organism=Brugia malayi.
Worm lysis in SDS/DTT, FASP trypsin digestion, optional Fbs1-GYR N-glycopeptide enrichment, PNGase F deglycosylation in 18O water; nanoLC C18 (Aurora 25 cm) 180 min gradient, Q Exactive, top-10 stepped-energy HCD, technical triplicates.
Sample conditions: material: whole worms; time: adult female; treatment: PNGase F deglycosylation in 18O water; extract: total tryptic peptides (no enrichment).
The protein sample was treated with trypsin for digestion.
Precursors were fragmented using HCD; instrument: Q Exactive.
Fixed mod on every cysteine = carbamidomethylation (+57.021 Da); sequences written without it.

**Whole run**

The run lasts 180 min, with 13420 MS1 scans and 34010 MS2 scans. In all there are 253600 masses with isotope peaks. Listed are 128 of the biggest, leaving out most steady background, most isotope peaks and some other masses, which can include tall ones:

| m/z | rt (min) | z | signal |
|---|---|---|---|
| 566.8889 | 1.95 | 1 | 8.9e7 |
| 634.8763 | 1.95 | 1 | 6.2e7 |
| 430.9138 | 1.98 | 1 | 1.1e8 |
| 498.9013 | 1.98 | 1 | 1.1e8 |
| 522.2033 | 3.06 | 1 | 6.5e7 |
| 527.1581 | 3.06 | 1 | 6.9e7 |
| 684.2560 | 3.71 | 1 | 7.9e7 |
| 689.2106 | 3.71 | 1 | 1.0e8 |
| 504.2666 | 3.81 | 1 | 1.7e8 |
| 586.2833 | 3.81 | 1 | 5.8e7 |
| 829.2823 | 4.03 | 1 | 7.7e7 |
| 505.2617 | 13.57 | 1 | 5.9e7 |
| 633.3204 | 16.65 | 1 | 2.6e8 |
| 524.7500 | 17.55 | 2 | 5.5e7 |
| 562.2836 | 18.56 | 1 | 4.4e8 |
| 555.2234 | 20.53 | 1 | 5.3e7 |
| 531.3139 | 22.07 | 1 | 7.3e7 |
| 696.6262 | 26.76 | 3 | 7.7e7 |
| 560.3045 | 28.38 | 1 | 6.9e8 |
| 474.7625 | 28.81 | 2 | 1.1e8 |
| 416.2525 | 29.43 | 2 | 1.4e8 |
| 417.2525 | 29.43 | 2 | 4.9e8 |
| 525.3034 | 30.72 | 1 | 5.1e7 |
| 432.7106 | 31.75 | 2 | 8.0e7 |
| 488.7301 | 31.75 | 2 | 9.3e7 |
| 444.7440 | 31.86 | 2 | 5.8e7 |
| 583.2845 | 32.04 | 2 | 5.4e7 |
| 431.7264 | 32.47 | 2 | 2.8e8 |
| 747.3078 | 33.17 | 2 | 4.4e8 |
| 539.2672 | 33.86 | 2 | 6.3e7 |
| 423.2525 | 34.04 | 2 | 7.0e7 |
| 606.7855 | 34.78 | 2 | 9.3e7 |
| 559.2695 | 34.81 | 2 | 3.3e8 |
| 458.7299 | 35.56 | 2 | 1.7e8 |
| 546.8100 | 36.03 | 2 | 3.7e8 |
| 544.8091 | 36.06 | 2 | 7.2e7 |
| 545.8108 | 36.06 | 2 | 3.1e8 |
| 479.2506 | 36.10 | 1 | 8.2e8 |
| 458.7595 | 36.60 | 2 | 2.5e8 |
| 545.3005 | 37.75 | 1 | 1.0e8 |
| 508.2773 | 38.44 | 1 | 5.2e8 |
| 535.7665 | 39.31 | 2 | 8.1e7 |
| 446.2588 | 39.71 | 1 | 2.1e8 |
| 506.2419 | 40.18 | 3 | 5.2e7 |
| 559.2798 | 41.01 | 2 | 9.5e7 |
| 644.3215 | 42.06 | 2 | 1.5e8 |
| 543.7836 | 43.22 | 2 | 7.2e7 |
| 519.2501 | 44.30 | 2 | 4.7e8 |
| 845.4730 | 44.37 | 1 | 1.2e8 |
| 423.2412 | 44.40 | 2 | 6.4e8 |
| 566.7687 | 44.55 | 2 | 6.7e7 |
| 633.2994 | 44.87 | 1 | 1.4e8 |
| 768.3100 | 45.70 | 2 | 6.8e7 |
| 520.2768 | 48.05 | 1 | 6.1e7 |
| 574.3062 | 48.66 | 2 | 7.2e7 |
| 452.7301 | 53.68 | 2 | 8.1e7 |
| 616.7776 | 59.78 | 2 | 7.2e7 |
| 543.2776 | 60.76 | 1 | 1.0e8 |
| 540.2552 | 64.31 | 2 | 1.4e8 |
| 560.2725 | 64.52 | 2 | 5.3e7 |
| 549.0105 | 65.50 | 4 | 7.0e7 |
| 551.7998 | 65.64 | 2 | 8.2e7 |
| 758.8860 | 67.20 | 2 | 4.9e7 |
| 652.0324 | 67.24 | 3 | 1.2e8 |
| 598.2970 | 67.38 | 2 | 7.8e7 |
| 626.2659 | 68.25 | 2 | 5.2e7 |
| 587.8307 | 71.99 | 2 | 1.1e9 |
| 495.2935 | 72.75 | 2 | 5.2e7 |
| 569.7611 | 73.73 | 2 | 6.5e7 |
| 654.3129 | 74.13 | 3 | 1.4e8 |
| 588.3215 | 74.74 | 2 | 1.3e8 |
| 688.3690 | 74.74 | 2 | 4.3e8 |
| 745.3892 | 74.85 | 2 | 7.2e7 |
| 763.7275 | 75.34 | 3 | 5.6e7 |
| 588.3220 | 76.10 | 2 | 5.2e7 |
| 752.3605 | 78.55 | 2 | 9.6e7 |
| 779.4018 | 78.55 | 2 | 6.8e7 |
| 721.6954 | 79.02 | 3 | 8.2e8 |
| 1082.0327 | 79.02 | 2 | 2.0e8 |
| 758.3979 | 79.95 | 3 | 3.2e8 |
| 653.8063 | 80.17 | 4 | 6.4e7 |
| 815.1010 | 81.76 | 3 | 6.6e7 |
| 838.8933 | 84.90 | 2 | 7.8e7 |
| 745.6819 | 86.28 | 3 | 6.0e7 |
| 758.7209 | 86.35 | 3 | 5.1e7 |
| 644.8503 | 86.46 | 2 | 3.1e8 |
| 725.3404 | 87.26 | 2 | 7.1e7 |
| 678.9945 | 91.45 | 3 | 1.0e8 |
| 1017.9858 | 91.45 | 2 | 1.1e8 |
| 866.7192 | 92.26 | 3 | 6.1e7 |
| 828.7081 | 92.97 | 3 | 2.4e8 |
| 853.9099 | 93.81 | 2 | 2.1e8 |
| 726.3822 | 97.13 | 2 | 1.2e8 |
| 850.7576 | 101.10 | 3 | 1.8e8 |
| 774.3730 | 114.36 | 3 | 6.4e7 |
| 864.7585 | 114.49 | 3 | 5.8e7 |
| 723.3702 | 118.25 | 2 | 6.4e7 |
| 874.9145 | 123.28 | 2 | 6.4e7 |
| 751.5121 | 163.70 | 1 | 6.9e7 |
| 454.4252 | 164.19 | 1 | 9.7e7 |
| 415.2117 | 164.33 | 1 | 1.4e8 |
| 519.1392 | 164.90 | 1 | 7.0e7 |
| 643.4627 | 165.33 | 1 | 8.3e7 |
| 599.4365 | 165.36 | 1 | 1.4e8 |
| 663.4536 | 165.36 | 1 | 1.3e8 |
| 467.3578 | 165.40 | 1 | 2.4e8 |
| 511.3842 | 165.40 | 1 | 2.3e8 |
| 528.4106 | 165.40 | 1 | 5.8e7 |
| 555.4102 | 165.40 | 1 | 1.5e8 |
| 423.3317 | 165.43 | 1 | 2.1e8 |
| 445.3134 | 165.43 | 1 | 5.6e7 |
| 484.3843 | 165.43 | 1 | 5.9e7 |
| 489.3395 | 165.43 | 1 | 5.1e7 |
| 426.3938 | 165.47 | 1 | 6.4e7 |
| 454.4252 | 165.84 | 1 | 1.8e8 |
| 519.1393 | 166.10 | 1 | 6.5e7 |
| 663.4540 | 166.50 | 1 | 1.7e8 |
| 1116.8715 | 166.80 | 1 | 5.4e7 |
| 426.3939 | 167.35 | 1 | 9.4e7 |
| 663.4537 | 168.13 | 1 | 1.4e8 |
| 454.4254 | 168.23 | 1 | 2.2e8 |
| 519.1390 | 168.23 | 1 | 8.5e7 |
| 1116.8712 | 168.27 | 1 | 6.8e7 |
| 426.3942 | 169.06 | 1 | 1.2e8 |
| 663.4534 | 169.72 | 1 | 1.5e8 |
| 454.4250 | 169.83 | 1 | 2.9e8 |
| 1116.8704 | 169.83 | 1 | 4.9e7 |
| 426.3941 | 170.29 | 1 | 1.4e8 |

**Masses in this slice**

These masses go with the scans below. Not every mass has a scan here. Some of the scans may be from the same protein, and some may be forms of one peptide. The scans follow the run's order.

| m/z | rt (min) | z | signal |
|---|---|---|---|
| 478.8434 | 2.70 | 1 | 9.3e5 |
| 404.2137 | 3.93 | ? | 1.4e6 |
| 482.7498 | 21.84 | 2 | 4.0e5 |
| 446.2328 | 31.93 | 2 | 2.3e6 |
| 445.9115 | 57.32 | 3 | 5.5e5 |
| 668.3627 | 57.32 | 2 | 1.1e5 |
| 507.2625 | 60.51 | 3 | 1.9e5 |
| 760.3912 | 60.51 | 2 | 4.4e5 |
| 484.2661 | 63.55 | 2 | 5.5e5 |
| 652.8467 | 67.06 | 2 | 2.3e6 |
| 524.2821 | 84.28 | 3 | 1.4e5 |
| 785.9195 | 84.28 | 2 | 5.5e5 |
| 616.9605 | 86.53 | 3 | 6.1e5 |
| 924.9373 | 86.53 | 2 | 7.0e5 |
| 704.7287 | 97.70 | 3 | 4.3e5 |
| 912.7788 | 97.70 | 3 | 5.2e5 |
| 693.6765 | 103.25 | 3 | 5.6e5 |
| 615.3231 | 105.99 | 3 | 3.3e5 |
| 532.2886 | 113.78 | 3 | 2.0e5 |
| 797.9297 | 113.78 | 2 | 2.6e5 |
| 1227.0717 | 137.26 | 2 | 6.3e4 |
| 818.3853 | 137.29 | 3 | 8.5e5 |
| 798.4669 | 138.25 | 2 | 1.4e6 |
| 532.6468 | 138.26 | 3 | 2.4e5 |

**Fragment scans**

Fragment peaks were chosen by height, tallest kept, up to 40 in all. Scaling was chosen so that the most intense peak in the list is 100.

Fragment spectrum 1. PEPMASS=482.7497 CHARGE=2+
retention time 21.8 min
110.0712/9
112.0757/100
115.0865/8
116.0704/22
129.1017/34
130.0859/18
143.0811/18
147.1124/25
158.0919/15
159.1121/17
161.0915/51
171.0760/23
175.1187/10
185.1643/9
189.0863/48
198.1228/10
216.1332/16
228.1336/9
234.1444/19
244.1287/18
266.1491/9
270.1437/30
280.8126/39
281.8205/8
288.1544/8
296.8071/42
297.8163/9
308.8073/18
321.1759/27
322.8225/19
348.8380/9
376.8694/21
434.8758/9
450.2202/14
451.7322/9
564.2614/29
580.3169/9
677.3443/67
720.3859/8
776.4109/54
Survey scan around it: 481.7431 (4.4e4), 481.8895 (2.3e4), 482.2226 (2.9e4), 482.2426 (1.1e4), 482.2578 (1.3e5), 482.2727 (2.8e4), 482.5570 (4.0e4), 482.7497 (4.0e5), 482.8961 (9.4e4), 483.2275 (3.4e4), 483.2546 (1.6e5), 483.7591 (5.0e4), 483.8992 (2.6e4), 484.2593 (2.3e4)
Identified fragments:
y1 +K 147.1124
y2 +S 234.1444
y3 +S 321.1759
y4 +E 450.2202
y5 +N 564.2614
y6 +I 677.3443
y7 +V 776.4109
b2 +TS 189.0863
b3 +V 288.1544
y1-H2O 129.1017
y1-NH3 130.0859
y2-H2O 216.1332
b2-H2O 171.0760
b3-H2O 270.1437
a2 161.0915
internal IN 228.1336
ID: TSVINESSK - confident
From: Bm11081 (Bm11081, A0A0I9R351)

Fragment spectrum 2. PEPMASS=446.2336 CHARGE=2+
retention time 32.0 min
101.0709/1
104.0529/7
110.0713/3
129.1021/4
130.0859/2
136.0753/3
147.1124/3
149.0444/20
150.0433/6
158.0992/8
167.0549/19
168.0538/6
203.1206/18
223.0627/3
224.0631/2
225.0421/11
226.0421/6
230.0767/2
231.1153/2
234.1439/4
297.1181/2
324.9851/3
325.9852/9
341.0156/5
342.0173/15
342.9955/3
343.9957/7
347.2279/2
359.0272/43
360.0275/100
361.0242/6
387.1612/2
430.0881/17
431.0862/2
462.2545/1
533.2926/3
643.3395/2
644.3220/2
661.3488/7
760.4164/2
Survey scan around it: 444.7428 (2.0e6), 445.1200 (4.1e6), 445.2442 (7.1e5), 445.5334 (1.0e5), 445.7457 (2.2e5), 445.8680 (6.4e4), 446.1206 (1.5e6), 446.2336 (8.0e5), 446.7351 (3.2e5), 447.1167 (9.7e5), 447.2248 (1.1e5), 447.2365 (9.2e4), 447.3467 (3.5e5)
Identified fragments:
y1 +K 147.1124
y2 +S 234.1439
y3 +L 347.2279
y4 +D 462.2545
y5 +A 533.2926
y6 +Q 661.3488
y7 +V 760.4164
b2 +MV 231.1153
y1-H2O 129.1021
y1-NH3 130.0859
y6-H2O 643.3395
y6-NH3 644.3220
a2 203.1206
imm Q 101.0709
imm M 104.0529
ID: MVQADLSK - confident
From: BMA-CKA-1 (Bma-cka-1, A0A0H5S5T1)

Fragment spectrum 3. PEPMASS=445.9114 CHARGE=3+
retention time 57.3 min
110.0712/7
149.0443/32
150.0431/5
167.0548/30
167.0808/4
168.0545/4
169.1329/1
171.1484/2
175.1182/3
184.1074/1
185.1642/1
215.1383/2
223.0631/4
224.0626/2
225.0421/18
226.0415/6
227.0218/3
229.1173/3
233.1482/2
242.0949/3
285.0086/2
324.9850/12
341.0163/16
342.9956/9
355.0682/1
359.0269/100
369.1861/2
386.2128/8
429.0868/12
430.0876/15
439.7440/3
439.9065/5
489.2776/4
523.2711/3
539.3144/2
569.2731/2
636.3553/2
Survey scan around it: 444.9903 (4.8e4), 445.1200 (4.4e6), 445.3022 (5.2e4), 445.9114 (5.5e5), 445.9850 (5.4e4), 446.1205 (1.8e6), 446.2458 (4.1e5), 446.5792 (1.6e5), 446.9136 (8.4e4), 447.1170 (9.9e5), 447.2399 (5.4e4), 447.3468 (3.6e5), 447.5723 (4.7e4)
Identified fragments:
y1 +R 175.1182
y3 +PN 386.2128
y4 +H 523.2711
y5 +L 636.3553
y7^2 +EI 439.7440
y8^2 +V 489.2776
y3-NH3 369.1861
b2-H2O 242.0949
b5-H2O 569.2731
p-H2O^3 439.9065
imm H 110.0712
ID: QMVVEILHPNR - probable
From: 40S ribosomal protein S24 (Bma-rps-24, A0A0J9XZV6)

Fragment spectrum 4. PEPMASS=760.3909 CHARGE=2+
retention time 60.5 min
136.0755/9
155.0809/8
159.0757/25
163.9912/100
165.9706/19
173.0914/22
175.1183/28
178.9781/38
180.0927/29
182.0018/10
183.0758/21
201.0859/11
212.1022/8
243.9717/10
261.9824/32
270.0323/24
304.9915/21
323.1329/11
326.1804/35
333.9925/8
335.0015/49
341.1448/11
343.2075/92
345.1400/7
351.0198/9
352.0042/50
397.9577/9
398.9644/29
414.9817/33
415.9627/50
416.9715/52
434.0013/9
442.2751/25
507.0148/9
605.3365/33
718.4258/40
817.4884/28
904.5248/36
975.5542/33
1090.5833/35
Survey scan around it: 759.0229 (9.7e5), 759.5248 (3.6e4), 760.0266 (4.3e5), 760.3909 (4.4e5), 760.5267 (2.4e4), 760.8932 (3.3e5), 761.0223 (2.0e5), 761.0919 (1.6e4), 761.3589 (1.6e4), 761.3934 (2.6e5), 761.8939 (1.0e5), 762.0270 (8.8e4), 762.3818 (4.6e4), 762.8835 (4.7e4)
Identified fragments:
y1 +R 175.1183
y3 +PA 343.2075
y4 +V 442.2751
y5 +Y 605.3365
y6 +I 718.4258
y7 +V 817.4884
y8 +S 904.5248
y9 +A 975.5542
y10 +D 1090.5833
b2 +EA 201.0859
y3-NH3 326.1804
b2-H2O 183.0758
b4-H2O 341.1448
a2 173.0914
internal TG 159.0757
internal TGAD 345.1400
imm Y 136.0755
ID: EATGADASVIYVPAR - confident
From: Succinate--CoA ligase [ADP/GDP-forming] subunit alpha, mitochondrial (Bm13824, A0A1I9GBB4)

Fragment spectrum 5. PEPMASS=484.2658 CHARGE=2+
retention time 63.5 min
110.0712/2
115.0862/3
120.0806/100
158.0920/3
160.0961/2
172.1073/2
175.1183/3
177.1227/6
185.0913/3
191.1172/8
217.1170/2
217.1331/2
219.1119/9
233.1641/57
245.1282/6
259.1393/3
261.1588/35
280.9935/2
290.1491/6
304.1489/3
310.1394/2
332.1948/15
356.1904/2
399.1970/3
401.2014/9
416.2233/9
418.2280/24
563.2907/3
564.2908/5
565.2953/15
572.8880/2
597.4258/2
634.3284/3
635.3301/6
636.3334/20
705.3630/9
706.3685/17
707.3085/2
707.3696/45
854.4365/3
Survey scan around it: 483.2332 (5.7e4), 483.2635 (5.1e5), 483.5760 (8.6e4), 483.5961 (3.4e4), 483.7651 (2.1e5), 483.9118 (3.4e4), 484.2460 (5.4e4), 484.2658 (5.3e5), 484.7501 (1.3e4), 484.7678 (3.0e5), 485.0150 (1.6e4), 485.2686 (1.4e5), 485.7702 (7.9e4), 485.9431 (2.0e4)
Identified fragments:
y1 +R 175.1183
y4 +PSG 416.2233
y5 +F 563.2907
y6 +A 634.3284
y7 +A 705.3630
b2 +LF 261.1588
b3 +A 332.1948
y1-NH3 158.0920
y4-NH3 399.1970
a2 233.1641
internal PS 185.0913
internal FA-CO 191.1172
internal FP-CO 217.1331
internal FA 219.1119
internal FP 245.1282
internal FAA 290.1491
imm F 120.0806
y5 M+1 564.2908
y5 M+2 565.2953
y6 M+1 635.3301
y6 M+2 636.3334
y7 M+1 706.3685
y7 M+2 707.3696
ID: LFAAFPSGR picked at isotope +2 - confident
From: BMA-CKA-1 (Bma-cka-1, A0A0H5S5T1)

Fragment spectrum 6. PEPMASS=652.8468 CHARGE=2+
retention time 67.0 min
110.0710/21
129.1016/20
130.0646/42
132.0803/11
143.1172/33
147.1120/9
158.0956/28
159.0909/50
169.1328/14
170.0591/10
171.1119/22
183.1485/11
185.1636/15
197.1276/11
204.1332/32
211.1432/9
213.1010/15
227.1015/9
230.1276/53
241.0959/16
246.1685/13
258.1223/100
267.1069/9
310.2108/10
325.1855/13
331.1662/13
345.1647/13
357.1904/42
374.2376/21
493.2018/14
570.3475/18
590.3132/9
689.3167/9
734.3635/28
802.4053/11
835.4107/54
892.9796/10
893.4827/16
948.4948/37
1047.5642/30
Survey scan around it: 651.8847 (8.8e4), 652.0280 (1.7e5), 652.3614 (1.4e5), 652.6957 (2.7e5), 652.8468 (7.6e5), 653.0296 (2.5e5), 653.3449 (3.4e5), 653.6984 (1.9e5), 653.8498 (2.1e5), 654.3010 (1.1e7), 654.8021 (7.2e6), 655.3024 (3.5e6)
Identified fragments:
y1 +K 147.1120
y2 +G 204.1332
y4 +GI 374.2376
y6 +TD 590.3132
y8 +GS 734.3635
y9 +T 835.4107
y10 +I 948.4948
y11 +V 1047.5642
b2 +WA 258.1223
b3 +V 357.1904
y1-H2O 129.1016
a2 230.1276
internal AV-CO 143.1172
internal AV 171.1119
imm W 159.0909
ID: WAVITGSTDGIGK - confident
From: Bm2004 (Bm2004, A0A0H5SPE4)

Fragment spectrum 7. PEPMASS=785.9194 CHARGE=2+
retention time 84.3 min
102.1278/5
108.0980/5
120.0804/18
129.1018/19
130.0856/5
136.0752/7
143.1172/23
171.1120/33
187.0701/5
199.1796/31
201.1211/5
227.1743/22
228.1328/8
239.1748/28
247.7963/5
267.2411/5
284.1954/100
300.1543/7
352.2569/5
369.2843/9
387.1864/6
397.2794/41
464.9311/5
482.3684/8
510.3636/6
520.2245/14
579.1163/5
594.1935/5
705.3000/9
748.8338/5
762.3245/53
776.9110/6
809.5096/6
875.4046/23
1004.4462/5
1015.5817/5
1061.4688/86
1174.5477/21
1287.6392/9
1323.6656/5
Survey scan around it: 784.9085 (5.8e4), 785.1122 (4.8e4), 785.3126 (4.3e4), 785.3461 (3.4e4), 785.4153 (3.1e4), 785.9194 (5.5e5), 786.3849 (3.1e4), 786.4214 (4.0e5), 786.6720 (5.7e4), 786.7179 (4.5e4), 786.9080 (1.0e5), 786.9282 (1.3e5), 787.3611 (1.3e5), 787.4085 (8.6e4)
Identified fragments:
y4 520.2245
y6 +GQ 705.3000
y7 +G 762.3245
y8 +I 875.4046
y9 +E 1004.4462
y10 +G 1061.4688
y11 +I 1174.5477
y12 +L 1287.6392
b2 +GI 171.1120
b3 +I 284.1954
b4 +L 397.2794
b5 +I 510.3636
b8 +GEI 809.5096
y1-H2O 129.1018
y1-NH3 130.0856
y3-H2O 387.1864
a2 143.1172
a4 369.2843
a5 482.3684
p-H2O^2 776.9110
internal GE 187.0701
internal II-CO 199.1796
internal II 227.1743
internal IGG 228.1328
internal IGE 300.1543
ID: GIILIGEIGGQDEEK - confident
From: Succinate--CoA ligase [ADP/GDP-forming] subunit alpha, mitochondrial (Bm13824, A0A1I9GBB4)

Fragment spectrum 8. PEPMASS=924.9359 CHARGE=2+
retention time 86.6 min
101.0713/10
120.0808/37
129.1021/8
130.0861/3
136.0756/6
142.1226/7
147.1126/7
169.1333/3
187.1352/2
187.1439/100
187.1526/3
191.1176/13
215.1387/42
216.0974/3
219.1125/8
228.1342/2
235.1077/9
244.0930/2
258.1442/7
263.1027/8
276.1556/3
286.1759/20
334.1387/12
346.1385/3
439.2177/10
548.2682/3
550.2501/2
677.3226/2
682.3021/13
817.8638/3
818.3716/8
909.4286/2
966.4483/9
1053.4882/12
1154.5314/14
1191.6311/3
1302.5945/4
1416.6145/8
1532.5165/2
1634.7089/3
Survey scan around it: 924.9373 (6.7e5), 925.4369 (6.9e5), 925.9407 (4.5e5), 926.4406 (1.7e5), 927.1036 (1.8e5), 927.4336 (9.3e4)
Identified fragments:
y1 +K 147.1126
y2 +E 276.1556
y3 +Y 439.2177
y5 +NE 682.3021
y7 +NI 909.4286
y8 +G 966.4483
y9 +S 1053.4882
y10 +T 1154.5314
y12 +DF 1416.6145
y14^2 +AF 817.8638
b2 +TI 215.1387
b3 +A 286.1759
b5 +FD 548.2682
y1-H2O 129.1021
y1-NH3 130.0861
y2-H2O 258.1442
y4-H2O 550.2501
b6-H2O 677.3226
a2 187.1439
internal AF-CO 191.1176
internal NE-CO 216.0974
internal AF 219.1125
internal NI 228.1342
internal FD-CO 235.1077
internal NE 244.0930
internal FD 263.1027
internal AFD 334.1387
imm F 120.0808
imm Y 136.0756
ID: TIAFDFTSGNINEYEK - confident
From: Bm2004 (Bm2004, A0A0H5SPE4)

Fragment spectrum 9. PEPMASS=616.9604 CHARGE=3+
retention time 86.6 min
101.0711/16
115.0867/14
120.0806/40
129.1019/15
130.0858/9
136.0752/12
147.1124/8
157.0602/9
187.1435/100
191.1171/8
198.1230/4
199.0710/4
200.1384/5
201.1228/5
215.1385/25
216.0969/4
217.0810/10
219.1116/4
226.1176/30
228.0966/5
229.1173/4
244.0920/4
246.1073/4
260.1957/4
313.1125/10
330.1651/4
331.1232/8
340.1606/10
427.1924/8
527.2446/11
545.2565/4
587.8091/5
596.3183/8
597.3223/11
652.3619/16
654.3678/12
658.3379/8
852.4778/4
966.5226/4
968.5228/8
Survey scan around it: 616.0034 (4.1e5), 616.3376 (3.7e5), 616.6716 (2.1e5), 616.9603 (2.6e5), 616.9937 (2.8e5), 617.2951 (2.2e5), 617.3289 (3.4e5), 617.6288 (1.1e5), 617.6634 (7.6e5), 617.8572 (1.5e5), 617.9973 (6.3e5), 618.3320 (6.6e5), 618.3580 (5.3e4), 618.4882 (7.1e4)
Identified fragments:
y1 +K 147.1124
y9^2 527.2446
b2 +TI 215.1385
y1-H2O 129.1019
y1-NH3 130.0858
a2 187.1435
internal AF-CO 191.1171
internal NE-CO 216.0969
internal AF 219.1116
internal TSG-H2O 228.0966
internal NE 244.0920
internal TSG 246.1073
imm F 120.0806
imm Y 136.0752
ID: TIAFDFTSGNINEYEK - possible
From: Bm2004 (Bm2004, A0A0H5SPE4), if the peptide is right

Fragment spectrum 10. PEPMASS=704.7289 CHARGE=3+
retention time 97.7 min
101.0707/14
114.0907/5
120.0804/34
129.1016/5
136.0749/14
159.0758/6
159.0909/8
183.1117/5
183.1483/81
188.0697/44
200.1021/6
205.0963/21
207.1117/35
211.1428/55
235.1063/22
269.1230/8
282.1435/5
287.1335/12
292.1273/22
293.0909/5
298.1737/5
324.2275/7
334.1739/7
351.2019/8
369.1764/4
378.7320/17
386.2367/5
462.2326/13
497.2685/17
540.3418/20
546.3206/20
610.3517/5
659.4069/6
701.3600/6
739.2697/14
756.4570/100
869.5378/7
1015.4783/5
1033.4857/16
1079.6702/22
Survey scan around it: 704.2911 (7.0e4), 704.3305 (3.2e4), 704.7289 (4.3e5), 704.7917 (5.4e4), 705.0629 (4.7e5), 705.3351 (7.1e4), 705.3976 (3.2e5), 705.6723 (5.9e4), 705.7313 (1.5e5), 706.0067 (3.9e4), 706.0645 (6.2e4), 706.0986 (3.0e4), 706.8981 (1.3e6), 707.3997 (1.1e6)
Identified fragments:
y5 546.3206
y6 +I 659.4069
y7 +P 756.4570
y7^2 378.7320
y8 +I 869.5378
y10 +PI 1079.6702
y10^2 540.3418
b2 +SF 235.1063
b3 +V 334.1739
b4 +Q 462.2326
b11 1033.4857
y1-H2O 129.1016
b7-H2O 701.3600
b11-H2O 1015.4783
a2 207.1117
internal GT 159.0758
internal PI-CO 183.1483
internal AQ 200.1021
internal PI 211.1428
internal QGT-H2O 269.1230
internal QGT 287.1335
internal PIS 298.1737
internal PII 324.2275
internal PISAQ 497.2685
internal PISAQL 610.3517
imm Q 101.0707
imm F 120.0804
ID: SFVQGTVADGAPIIPISAQLK - probable
From: protein-synthesizing GTPase (Bma-eif-2gamma, A0A1P6BLB3)

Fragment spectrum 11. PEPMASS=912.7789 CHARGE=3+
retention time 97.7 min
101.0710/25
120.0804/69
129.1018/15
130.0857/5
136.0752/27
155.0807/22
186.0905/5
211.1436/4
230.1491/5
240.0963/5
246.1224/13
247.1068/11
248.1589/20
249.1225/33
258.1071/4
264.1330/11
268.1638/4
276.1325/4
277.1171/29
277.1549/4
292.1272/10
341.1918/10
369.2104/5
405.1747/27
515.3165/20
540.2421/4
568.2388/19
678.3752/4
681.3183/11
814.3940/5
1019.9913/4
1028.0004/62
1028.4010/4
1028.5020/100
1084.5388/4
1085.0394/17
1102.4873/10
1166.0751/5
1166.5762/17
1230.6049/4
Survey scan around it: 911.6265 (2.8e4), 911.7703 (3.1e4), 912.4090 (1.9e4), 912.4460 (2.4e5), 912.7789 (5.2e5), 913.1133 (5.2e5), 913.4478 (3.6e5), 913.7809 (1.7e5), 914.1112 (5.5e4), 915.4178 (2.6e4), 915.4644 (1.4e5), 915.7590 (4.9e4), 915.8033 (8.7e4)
Identified fragments:
y2 +TK 248.1589
y5 +PGI 515.3165
y6 +Y 678.3752
y17^2 1028.0004
y18^2 +I 1084.5388
y19^2 +Y 1166.0751
b2 +FE 277.1171
b3 +Q 405.1747
b4 +Y 568.2388
b5 +I 681.3183
y1-H2O 129.1018
y1-NH3 130.0857
y2-H2O 230.1491
b17-NH3^2 1102.4873
a2 249.1225
a4 540.2421
internal PG 155.0807
internal IP 211.1436
internal EQ-H2O 240.0963
internal EQ 258.1071
internal QY-CO 264.1330
internal PGI 268.1638
internal FQ 276.1325
internal YI 277.1549
internal QY 292.1272
internal PSR 341.1918
internal PGIT 369.2104
imm Q 101.0710
imm F 120.0804
imm Y 136.0752
y17^2 M+1 1028.5020
y18^2 M+1 1085.0394
y19^2 M+1 1166.5762
ID: FEQYIPSRPLFCDEFQYPGITK picked at isotope +1 - probable
From: BMA-CKA-1 (Bma-cka-1, A0A0H5S5T1)

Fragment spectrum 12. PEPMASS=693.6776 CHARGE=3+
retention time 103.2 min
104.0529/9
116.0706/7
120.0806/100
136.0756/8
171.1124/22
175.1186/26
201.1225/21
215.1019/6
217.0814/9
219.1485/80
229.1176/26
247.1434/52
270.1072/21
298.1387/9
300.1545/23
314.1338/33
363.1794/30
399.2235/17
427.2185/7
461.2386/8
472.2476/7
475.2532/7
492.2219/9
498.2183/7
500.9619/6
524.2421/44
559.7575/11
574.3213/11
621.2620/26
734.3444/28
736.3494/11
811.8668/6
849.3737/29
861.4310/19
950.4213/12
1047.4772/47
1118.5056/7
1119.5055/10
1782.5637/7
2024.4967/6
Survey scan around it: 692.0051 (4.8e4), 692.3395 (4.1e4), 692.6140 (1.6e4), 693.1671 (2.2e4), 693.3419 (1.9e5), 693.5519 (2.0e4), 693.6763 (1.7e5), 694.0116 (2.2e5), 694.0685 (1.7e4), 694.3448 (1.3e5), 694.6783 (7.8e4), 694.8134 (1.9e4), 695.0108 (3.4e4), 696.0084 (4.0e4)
Identified fragments:
y1 +R 175.1186
y3 +GM 363.1794
y4 +E 492.2219
y5 +E 621.2620
y6 +I 734.3444
y7 +D 849.3737
y8 +T 950.4213
y9 +P 1047.4772
y9^2 524.2421
y10 +A 1118.5056
y10^2 559.7575
b2 +FV 247.1434
b4 +VD 461.2386
b5 +L 574.3213
b8 +ADT 861.4310
a2 219.1485
internal VA 171.1124
internal TV 201.1225
internal VD 215.1019
internal DT 217.0814
internal DL 229.1176
internal DLA 300.1545
internal PTD 314.1338
internal VDLA 399.2235
internal PTDI 427.2185
imm M 104.0529
imm F 120.0806
y10 M+1 1119.5055
ID: FVVDLADTVAPTDIEEGMR picked at isotope +1 - confident
From: 26S proteasome regulatory subunit 7 (bma-rpt-1, A0A1U7F1I5)

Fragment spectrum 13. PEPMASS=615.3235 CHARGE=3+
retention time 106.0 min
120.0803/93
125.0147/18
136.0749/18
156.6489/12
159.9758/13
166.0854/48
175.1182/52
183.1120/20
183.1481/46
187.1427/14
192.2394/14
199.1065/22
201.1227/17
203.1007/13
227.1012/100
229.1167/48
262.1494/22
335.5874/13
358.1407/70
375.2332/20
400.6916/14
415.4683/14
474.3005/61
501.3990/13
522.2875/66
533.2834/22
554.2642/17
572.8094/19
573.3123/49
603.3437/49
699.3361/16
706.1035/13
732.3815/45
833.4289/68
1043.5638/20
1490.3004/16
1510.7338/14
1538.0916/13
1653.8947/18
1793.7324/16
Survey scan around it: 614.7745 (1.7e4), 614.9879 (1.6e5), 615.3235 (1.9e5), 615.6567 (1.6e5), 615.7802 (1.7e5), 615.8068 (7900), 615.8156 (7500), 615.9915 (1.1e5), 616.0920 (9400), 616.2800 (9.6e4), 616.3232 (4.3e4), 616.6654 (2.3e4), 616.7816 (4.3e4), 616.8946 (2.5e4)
Identified fragments:
y1 +R 175.1182
y2 +S 262.1494
y3 +I 375.2332
y4 +V 474.3005
y5 +E 603.3437
y6 +E 732.3815
y7 +T 833.4289
y9 +PL 1043.5638
y9^2 522.2875
y10^2 +T 572.8094
b2 +LD 229.1167
b6 699.3361
a2 201.1227
internal TP 199.1065
internal PE 227.1012
internal PEM 358.1407
y10^2 M+1 573.3123
ID: LDPEMLTPLTEEVISR picked at isotope +1 - confident
From: protein-synthesizing GTPase (Bma-eif-2gamma, A0A1P6BLB3)

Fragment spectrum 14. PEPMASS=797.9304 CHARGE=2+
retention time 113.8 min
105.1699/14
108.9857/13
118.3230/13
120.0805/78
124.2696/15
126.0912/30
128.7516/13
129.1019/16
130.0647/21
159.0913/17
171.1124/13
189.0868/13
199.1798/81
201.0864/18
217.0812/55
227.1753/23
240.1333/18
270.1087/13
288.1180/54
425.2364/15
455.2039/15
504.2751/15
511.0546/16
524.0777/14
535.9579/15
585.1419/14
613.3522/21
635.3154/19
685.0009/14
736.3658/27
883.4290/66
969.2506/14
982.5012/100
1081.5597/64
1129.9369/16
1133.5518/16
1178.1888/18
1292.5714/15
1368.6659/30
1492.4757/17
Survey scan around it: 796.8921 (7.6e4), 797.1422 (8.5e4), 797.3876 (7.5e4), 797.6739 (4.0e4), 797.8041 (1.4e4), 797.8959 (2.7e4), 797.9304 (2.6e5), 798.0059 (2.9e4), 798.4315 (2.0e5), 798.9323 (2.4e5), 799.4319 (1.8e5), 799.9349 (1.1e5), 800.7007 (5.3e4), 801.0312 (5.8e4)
Identified fragments:
y4 504.2751
y5 +M 635.3154
y6 +T 736.3658
y7 +F 883.4290
y8 +V 982.5012
y9 +V 1081.5597
y12 +SEA 1368.6659
b2 +LL 227.1753
b6 613.3522
b4-H2O 425.2364
a2 199.1798
internal AV 171.1124
internal SE-CO 189.0868
internal EA 201.0864
internal SE 217.0812
internal SEA-H2O 270.1087
internal SEA 288.1180
imm F 120.0805
ID: LLSEAVVFTMLSER - confident
From: BMA-CKA-1 (Bma-cka-1, A0A0H5S5T1)

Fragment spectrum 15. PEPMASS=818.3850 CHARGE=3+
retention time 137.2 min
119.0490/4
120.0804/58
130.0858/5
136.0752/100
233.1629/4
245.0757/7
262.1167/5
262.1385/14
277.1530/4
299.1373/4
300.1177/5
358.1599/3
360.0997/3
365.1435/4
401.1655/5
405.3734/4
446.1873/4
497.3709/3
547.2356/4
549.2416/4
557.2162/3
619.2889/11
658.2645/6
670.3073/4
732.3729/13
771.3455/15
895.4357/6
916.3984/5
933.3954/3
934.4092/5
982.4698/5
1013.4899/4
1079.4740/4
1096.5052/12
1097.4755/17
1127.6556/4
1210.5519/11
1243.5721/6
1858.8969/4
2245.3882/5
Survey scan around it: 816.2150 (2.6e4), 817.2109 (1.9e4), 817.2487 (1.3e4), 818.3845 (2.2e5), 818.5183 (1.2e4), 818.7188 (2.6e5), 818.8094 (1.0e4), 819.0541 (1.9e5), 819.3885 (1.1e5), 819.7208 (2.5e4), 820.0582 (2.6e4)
Identified fragments:
y2 +DK 262.1385
y5 +DEI 619.2889
y6 +L 732.3729
y7 +Y 895.4357
y8 +S 982.4698
y9 +N 1096.5052
y10 +F 1243.5721
b4 401.1655
b6 +EQ 658.2645
b7 +L 771.3455
b8 +Y 934.4092
b9 +Y 1097.4755
b10 +L 1210.5519
y1-NH3 130.0858
b8-H2O 916.3984
b9-H2O 1079.4740
internal DE 245.0757
internal FN 262.1167
internal LY 277.1530
internal PSD 300.1177
internal LDE 358.1599
internal NSY 365.1435
internal PSDEQ 557.2162
imm F 120.0804
imm Y 136.0752
ID: TPSDEQLYYLFNSYLDEIDK - confident
From: BMA-CKA-1 (Bma-cka-1, A0A0H5S5T1)

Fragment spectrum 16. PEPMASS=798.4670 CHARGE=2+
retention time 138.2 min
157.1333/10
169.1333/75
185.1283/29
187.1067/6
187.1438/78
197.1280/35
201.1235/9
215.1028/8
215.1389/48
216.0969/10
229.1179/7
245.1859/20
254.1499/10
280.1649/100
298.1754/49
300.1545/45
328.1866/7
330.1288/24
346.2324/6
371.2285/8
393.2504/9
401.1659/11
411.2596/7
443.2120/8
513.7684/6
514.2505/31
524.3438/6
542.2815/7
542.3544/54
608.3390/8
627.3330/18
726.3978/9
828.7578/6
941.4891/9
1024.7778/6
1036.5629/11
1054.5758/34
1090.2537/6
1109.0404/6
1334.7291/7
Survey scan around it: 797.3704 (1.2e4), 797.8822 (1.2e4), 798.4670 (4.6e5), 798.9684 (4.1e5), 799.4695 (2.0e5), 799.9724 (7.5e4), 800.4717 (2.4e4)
Identified fragments:
y2 +LL 245.1859
y3 +T 346.2324
y5 +PV 542.3544
b2 +LA 185.1283
b3 +D 300.1545
b5 +VD 514.2505
b6 +I 627.3330
b7 +V 726.3978
b9 +NT 941.4891
b10 +L 1054.5758
y5-H2O 524.3438
b10-H2O 1036.5629
b13-NH3 1334.7291
a2 157.1333
internal PVT-H2O 280.1649
internal PVT 298.1754
internal VDI 328.1866
internal DVD 330.1288
internal ADVD 401.1659
internal TLPV 411.2596
internal DVDI 443.2120
ID: LADVDIVNTLPVTLL - confident
From: Bm2004 (Bm2004, A0A0H5SPE4)

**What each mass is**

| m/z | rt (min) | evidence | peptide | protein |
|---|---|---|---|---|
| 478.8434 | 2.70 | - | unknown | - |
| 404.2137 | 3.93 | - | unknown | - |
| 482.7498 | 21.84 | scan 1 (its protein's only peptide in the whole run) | TSVINESSK | Bm11081 (A0A0I9R351) (rests on one peptide) |
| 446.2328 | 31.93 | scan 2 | MVQADLSK | Bma-cka-1 |
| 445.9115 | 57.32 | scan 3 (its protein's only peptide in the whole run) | QMVVEILHPNR | Bma-rps-24 (rests on one peptide) |
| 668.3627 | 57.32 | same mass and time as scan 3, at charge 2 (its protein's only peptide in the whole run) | QMVVEILHPNR | Bma-rps-24 (rests on one peptide) |
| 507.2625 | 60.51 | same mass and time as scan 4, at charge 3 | EATGADASVIYVPAR | Succinate--CoA ligase [ADP/GDP-forming] subunit alpha, mitochondrial (A0A1I9GBB4) |
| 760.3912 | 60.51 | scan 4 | EATGADASVIYVPAR | Succinate--CoA ligase [ADP/GDP-forming] subunit alpha, mitochondrial (A0A1I9GBB4) |
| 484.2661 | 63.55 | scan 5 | LFAAFPSGR picked at isotope +2 | Bma-cka-1 |
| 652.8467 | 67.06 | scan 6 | WAVITGSTDGIGK | Bm2004 (A0A0H5SPE4) |
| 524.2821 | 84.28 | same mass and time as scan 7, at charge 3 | GIILIGEIGGQDEEK | Succinate--CoA ligase [ADP/GDP-forming] subunit alpha, mitochondrial (A0A1I9GBB4) |
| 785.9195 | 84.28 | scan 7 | GIILIGEIGGQDEEK | Succinate--CoA ligase [ADP/GDP-forming] subunit alpha, mitochondrial (A0A1I9GBB4) |
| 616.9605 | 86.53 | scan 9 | TIAFDFTSGNINEYEK (uncertain) | Bm2004 (A0A0H5SPE4), if the peptide is right |
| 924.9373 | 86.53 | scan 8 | TIAFDFTSGNINEYEK | Bm2004 (A0A0H5SPE4) |
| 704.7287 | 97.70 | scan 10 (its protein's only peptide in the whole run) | SFVQGTVADGAPIIPISAQLK | Bma-eif-2gamma (rests on one peptide) |
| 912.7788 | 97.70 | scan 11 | FEQYIPSRPLFCDEFQYPGITK picked at isotope +1 | Bma-cka-1 |
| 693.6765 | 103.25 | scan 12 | FVVDLADTVAPTDIEEGMR picked at isotope +1 | bma-rpt-1 |
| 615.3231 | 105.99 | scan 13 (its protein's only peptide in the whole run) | LDPEMLTPLTEEVISR picked at isotope +1 | Bma-eif-2gamma (rests on one peptide) |
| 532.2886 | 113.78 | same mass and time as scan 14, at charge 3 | LLSEAVVFTMLSER | Bma-cka-1 |
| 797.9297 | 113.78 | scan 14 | LLSEAVVFTMLSER | Bma-cka-1 |
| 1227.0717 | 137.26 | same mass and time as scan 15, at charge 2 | TPSDEQLYYLFNSYLDEIDK | Bma-cka-1 |
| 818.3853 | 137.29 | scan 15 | TPSDEQLYYLFNSYLDEIDK | Bma-cka-1 |
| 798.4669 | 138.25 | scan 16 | LADVDIVNTLPVTLL | Bm2004 (A0A0H5SPE4) |
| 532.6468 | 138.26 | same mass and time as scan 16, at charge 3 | LADVDIVNTLPVTLL | Bm2004 (A0A0H5SPE4) |

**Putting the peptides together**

- Scans 2, 5, 11, 14 and 15: 5 peptides of BMA-CKA-1 (Bma-cka-1, A0A0H5S5T1). These scans cover residues 115-128, 134-164, 209-216 and 319-338 of its 419 residues.
- Scans 4 and 7: 2 peptides of Succinate--CoA ligase [ADP/GDP-forming] subunit alpha, mitochondrial (Bm13824, A0A1I9GBB4). These scans cover residues 147-161 and 289-303 of its 382 residues.
- Scans 6, 8 and 16: 3 peptides of Bm2004 (Bm2004, A0A0H5SPE4). These scans cover residues 49-61, 101-116 and 154-168 of its 317 residues. Scan 9 may belong here too.
- Scans 10 and 13: 2 peptides of protein-synthesizing GTPase (Bma-eif-2gamma, A0A1P6BLB3). These scans cover residues 31-46 and 217-237 of its 481 residues.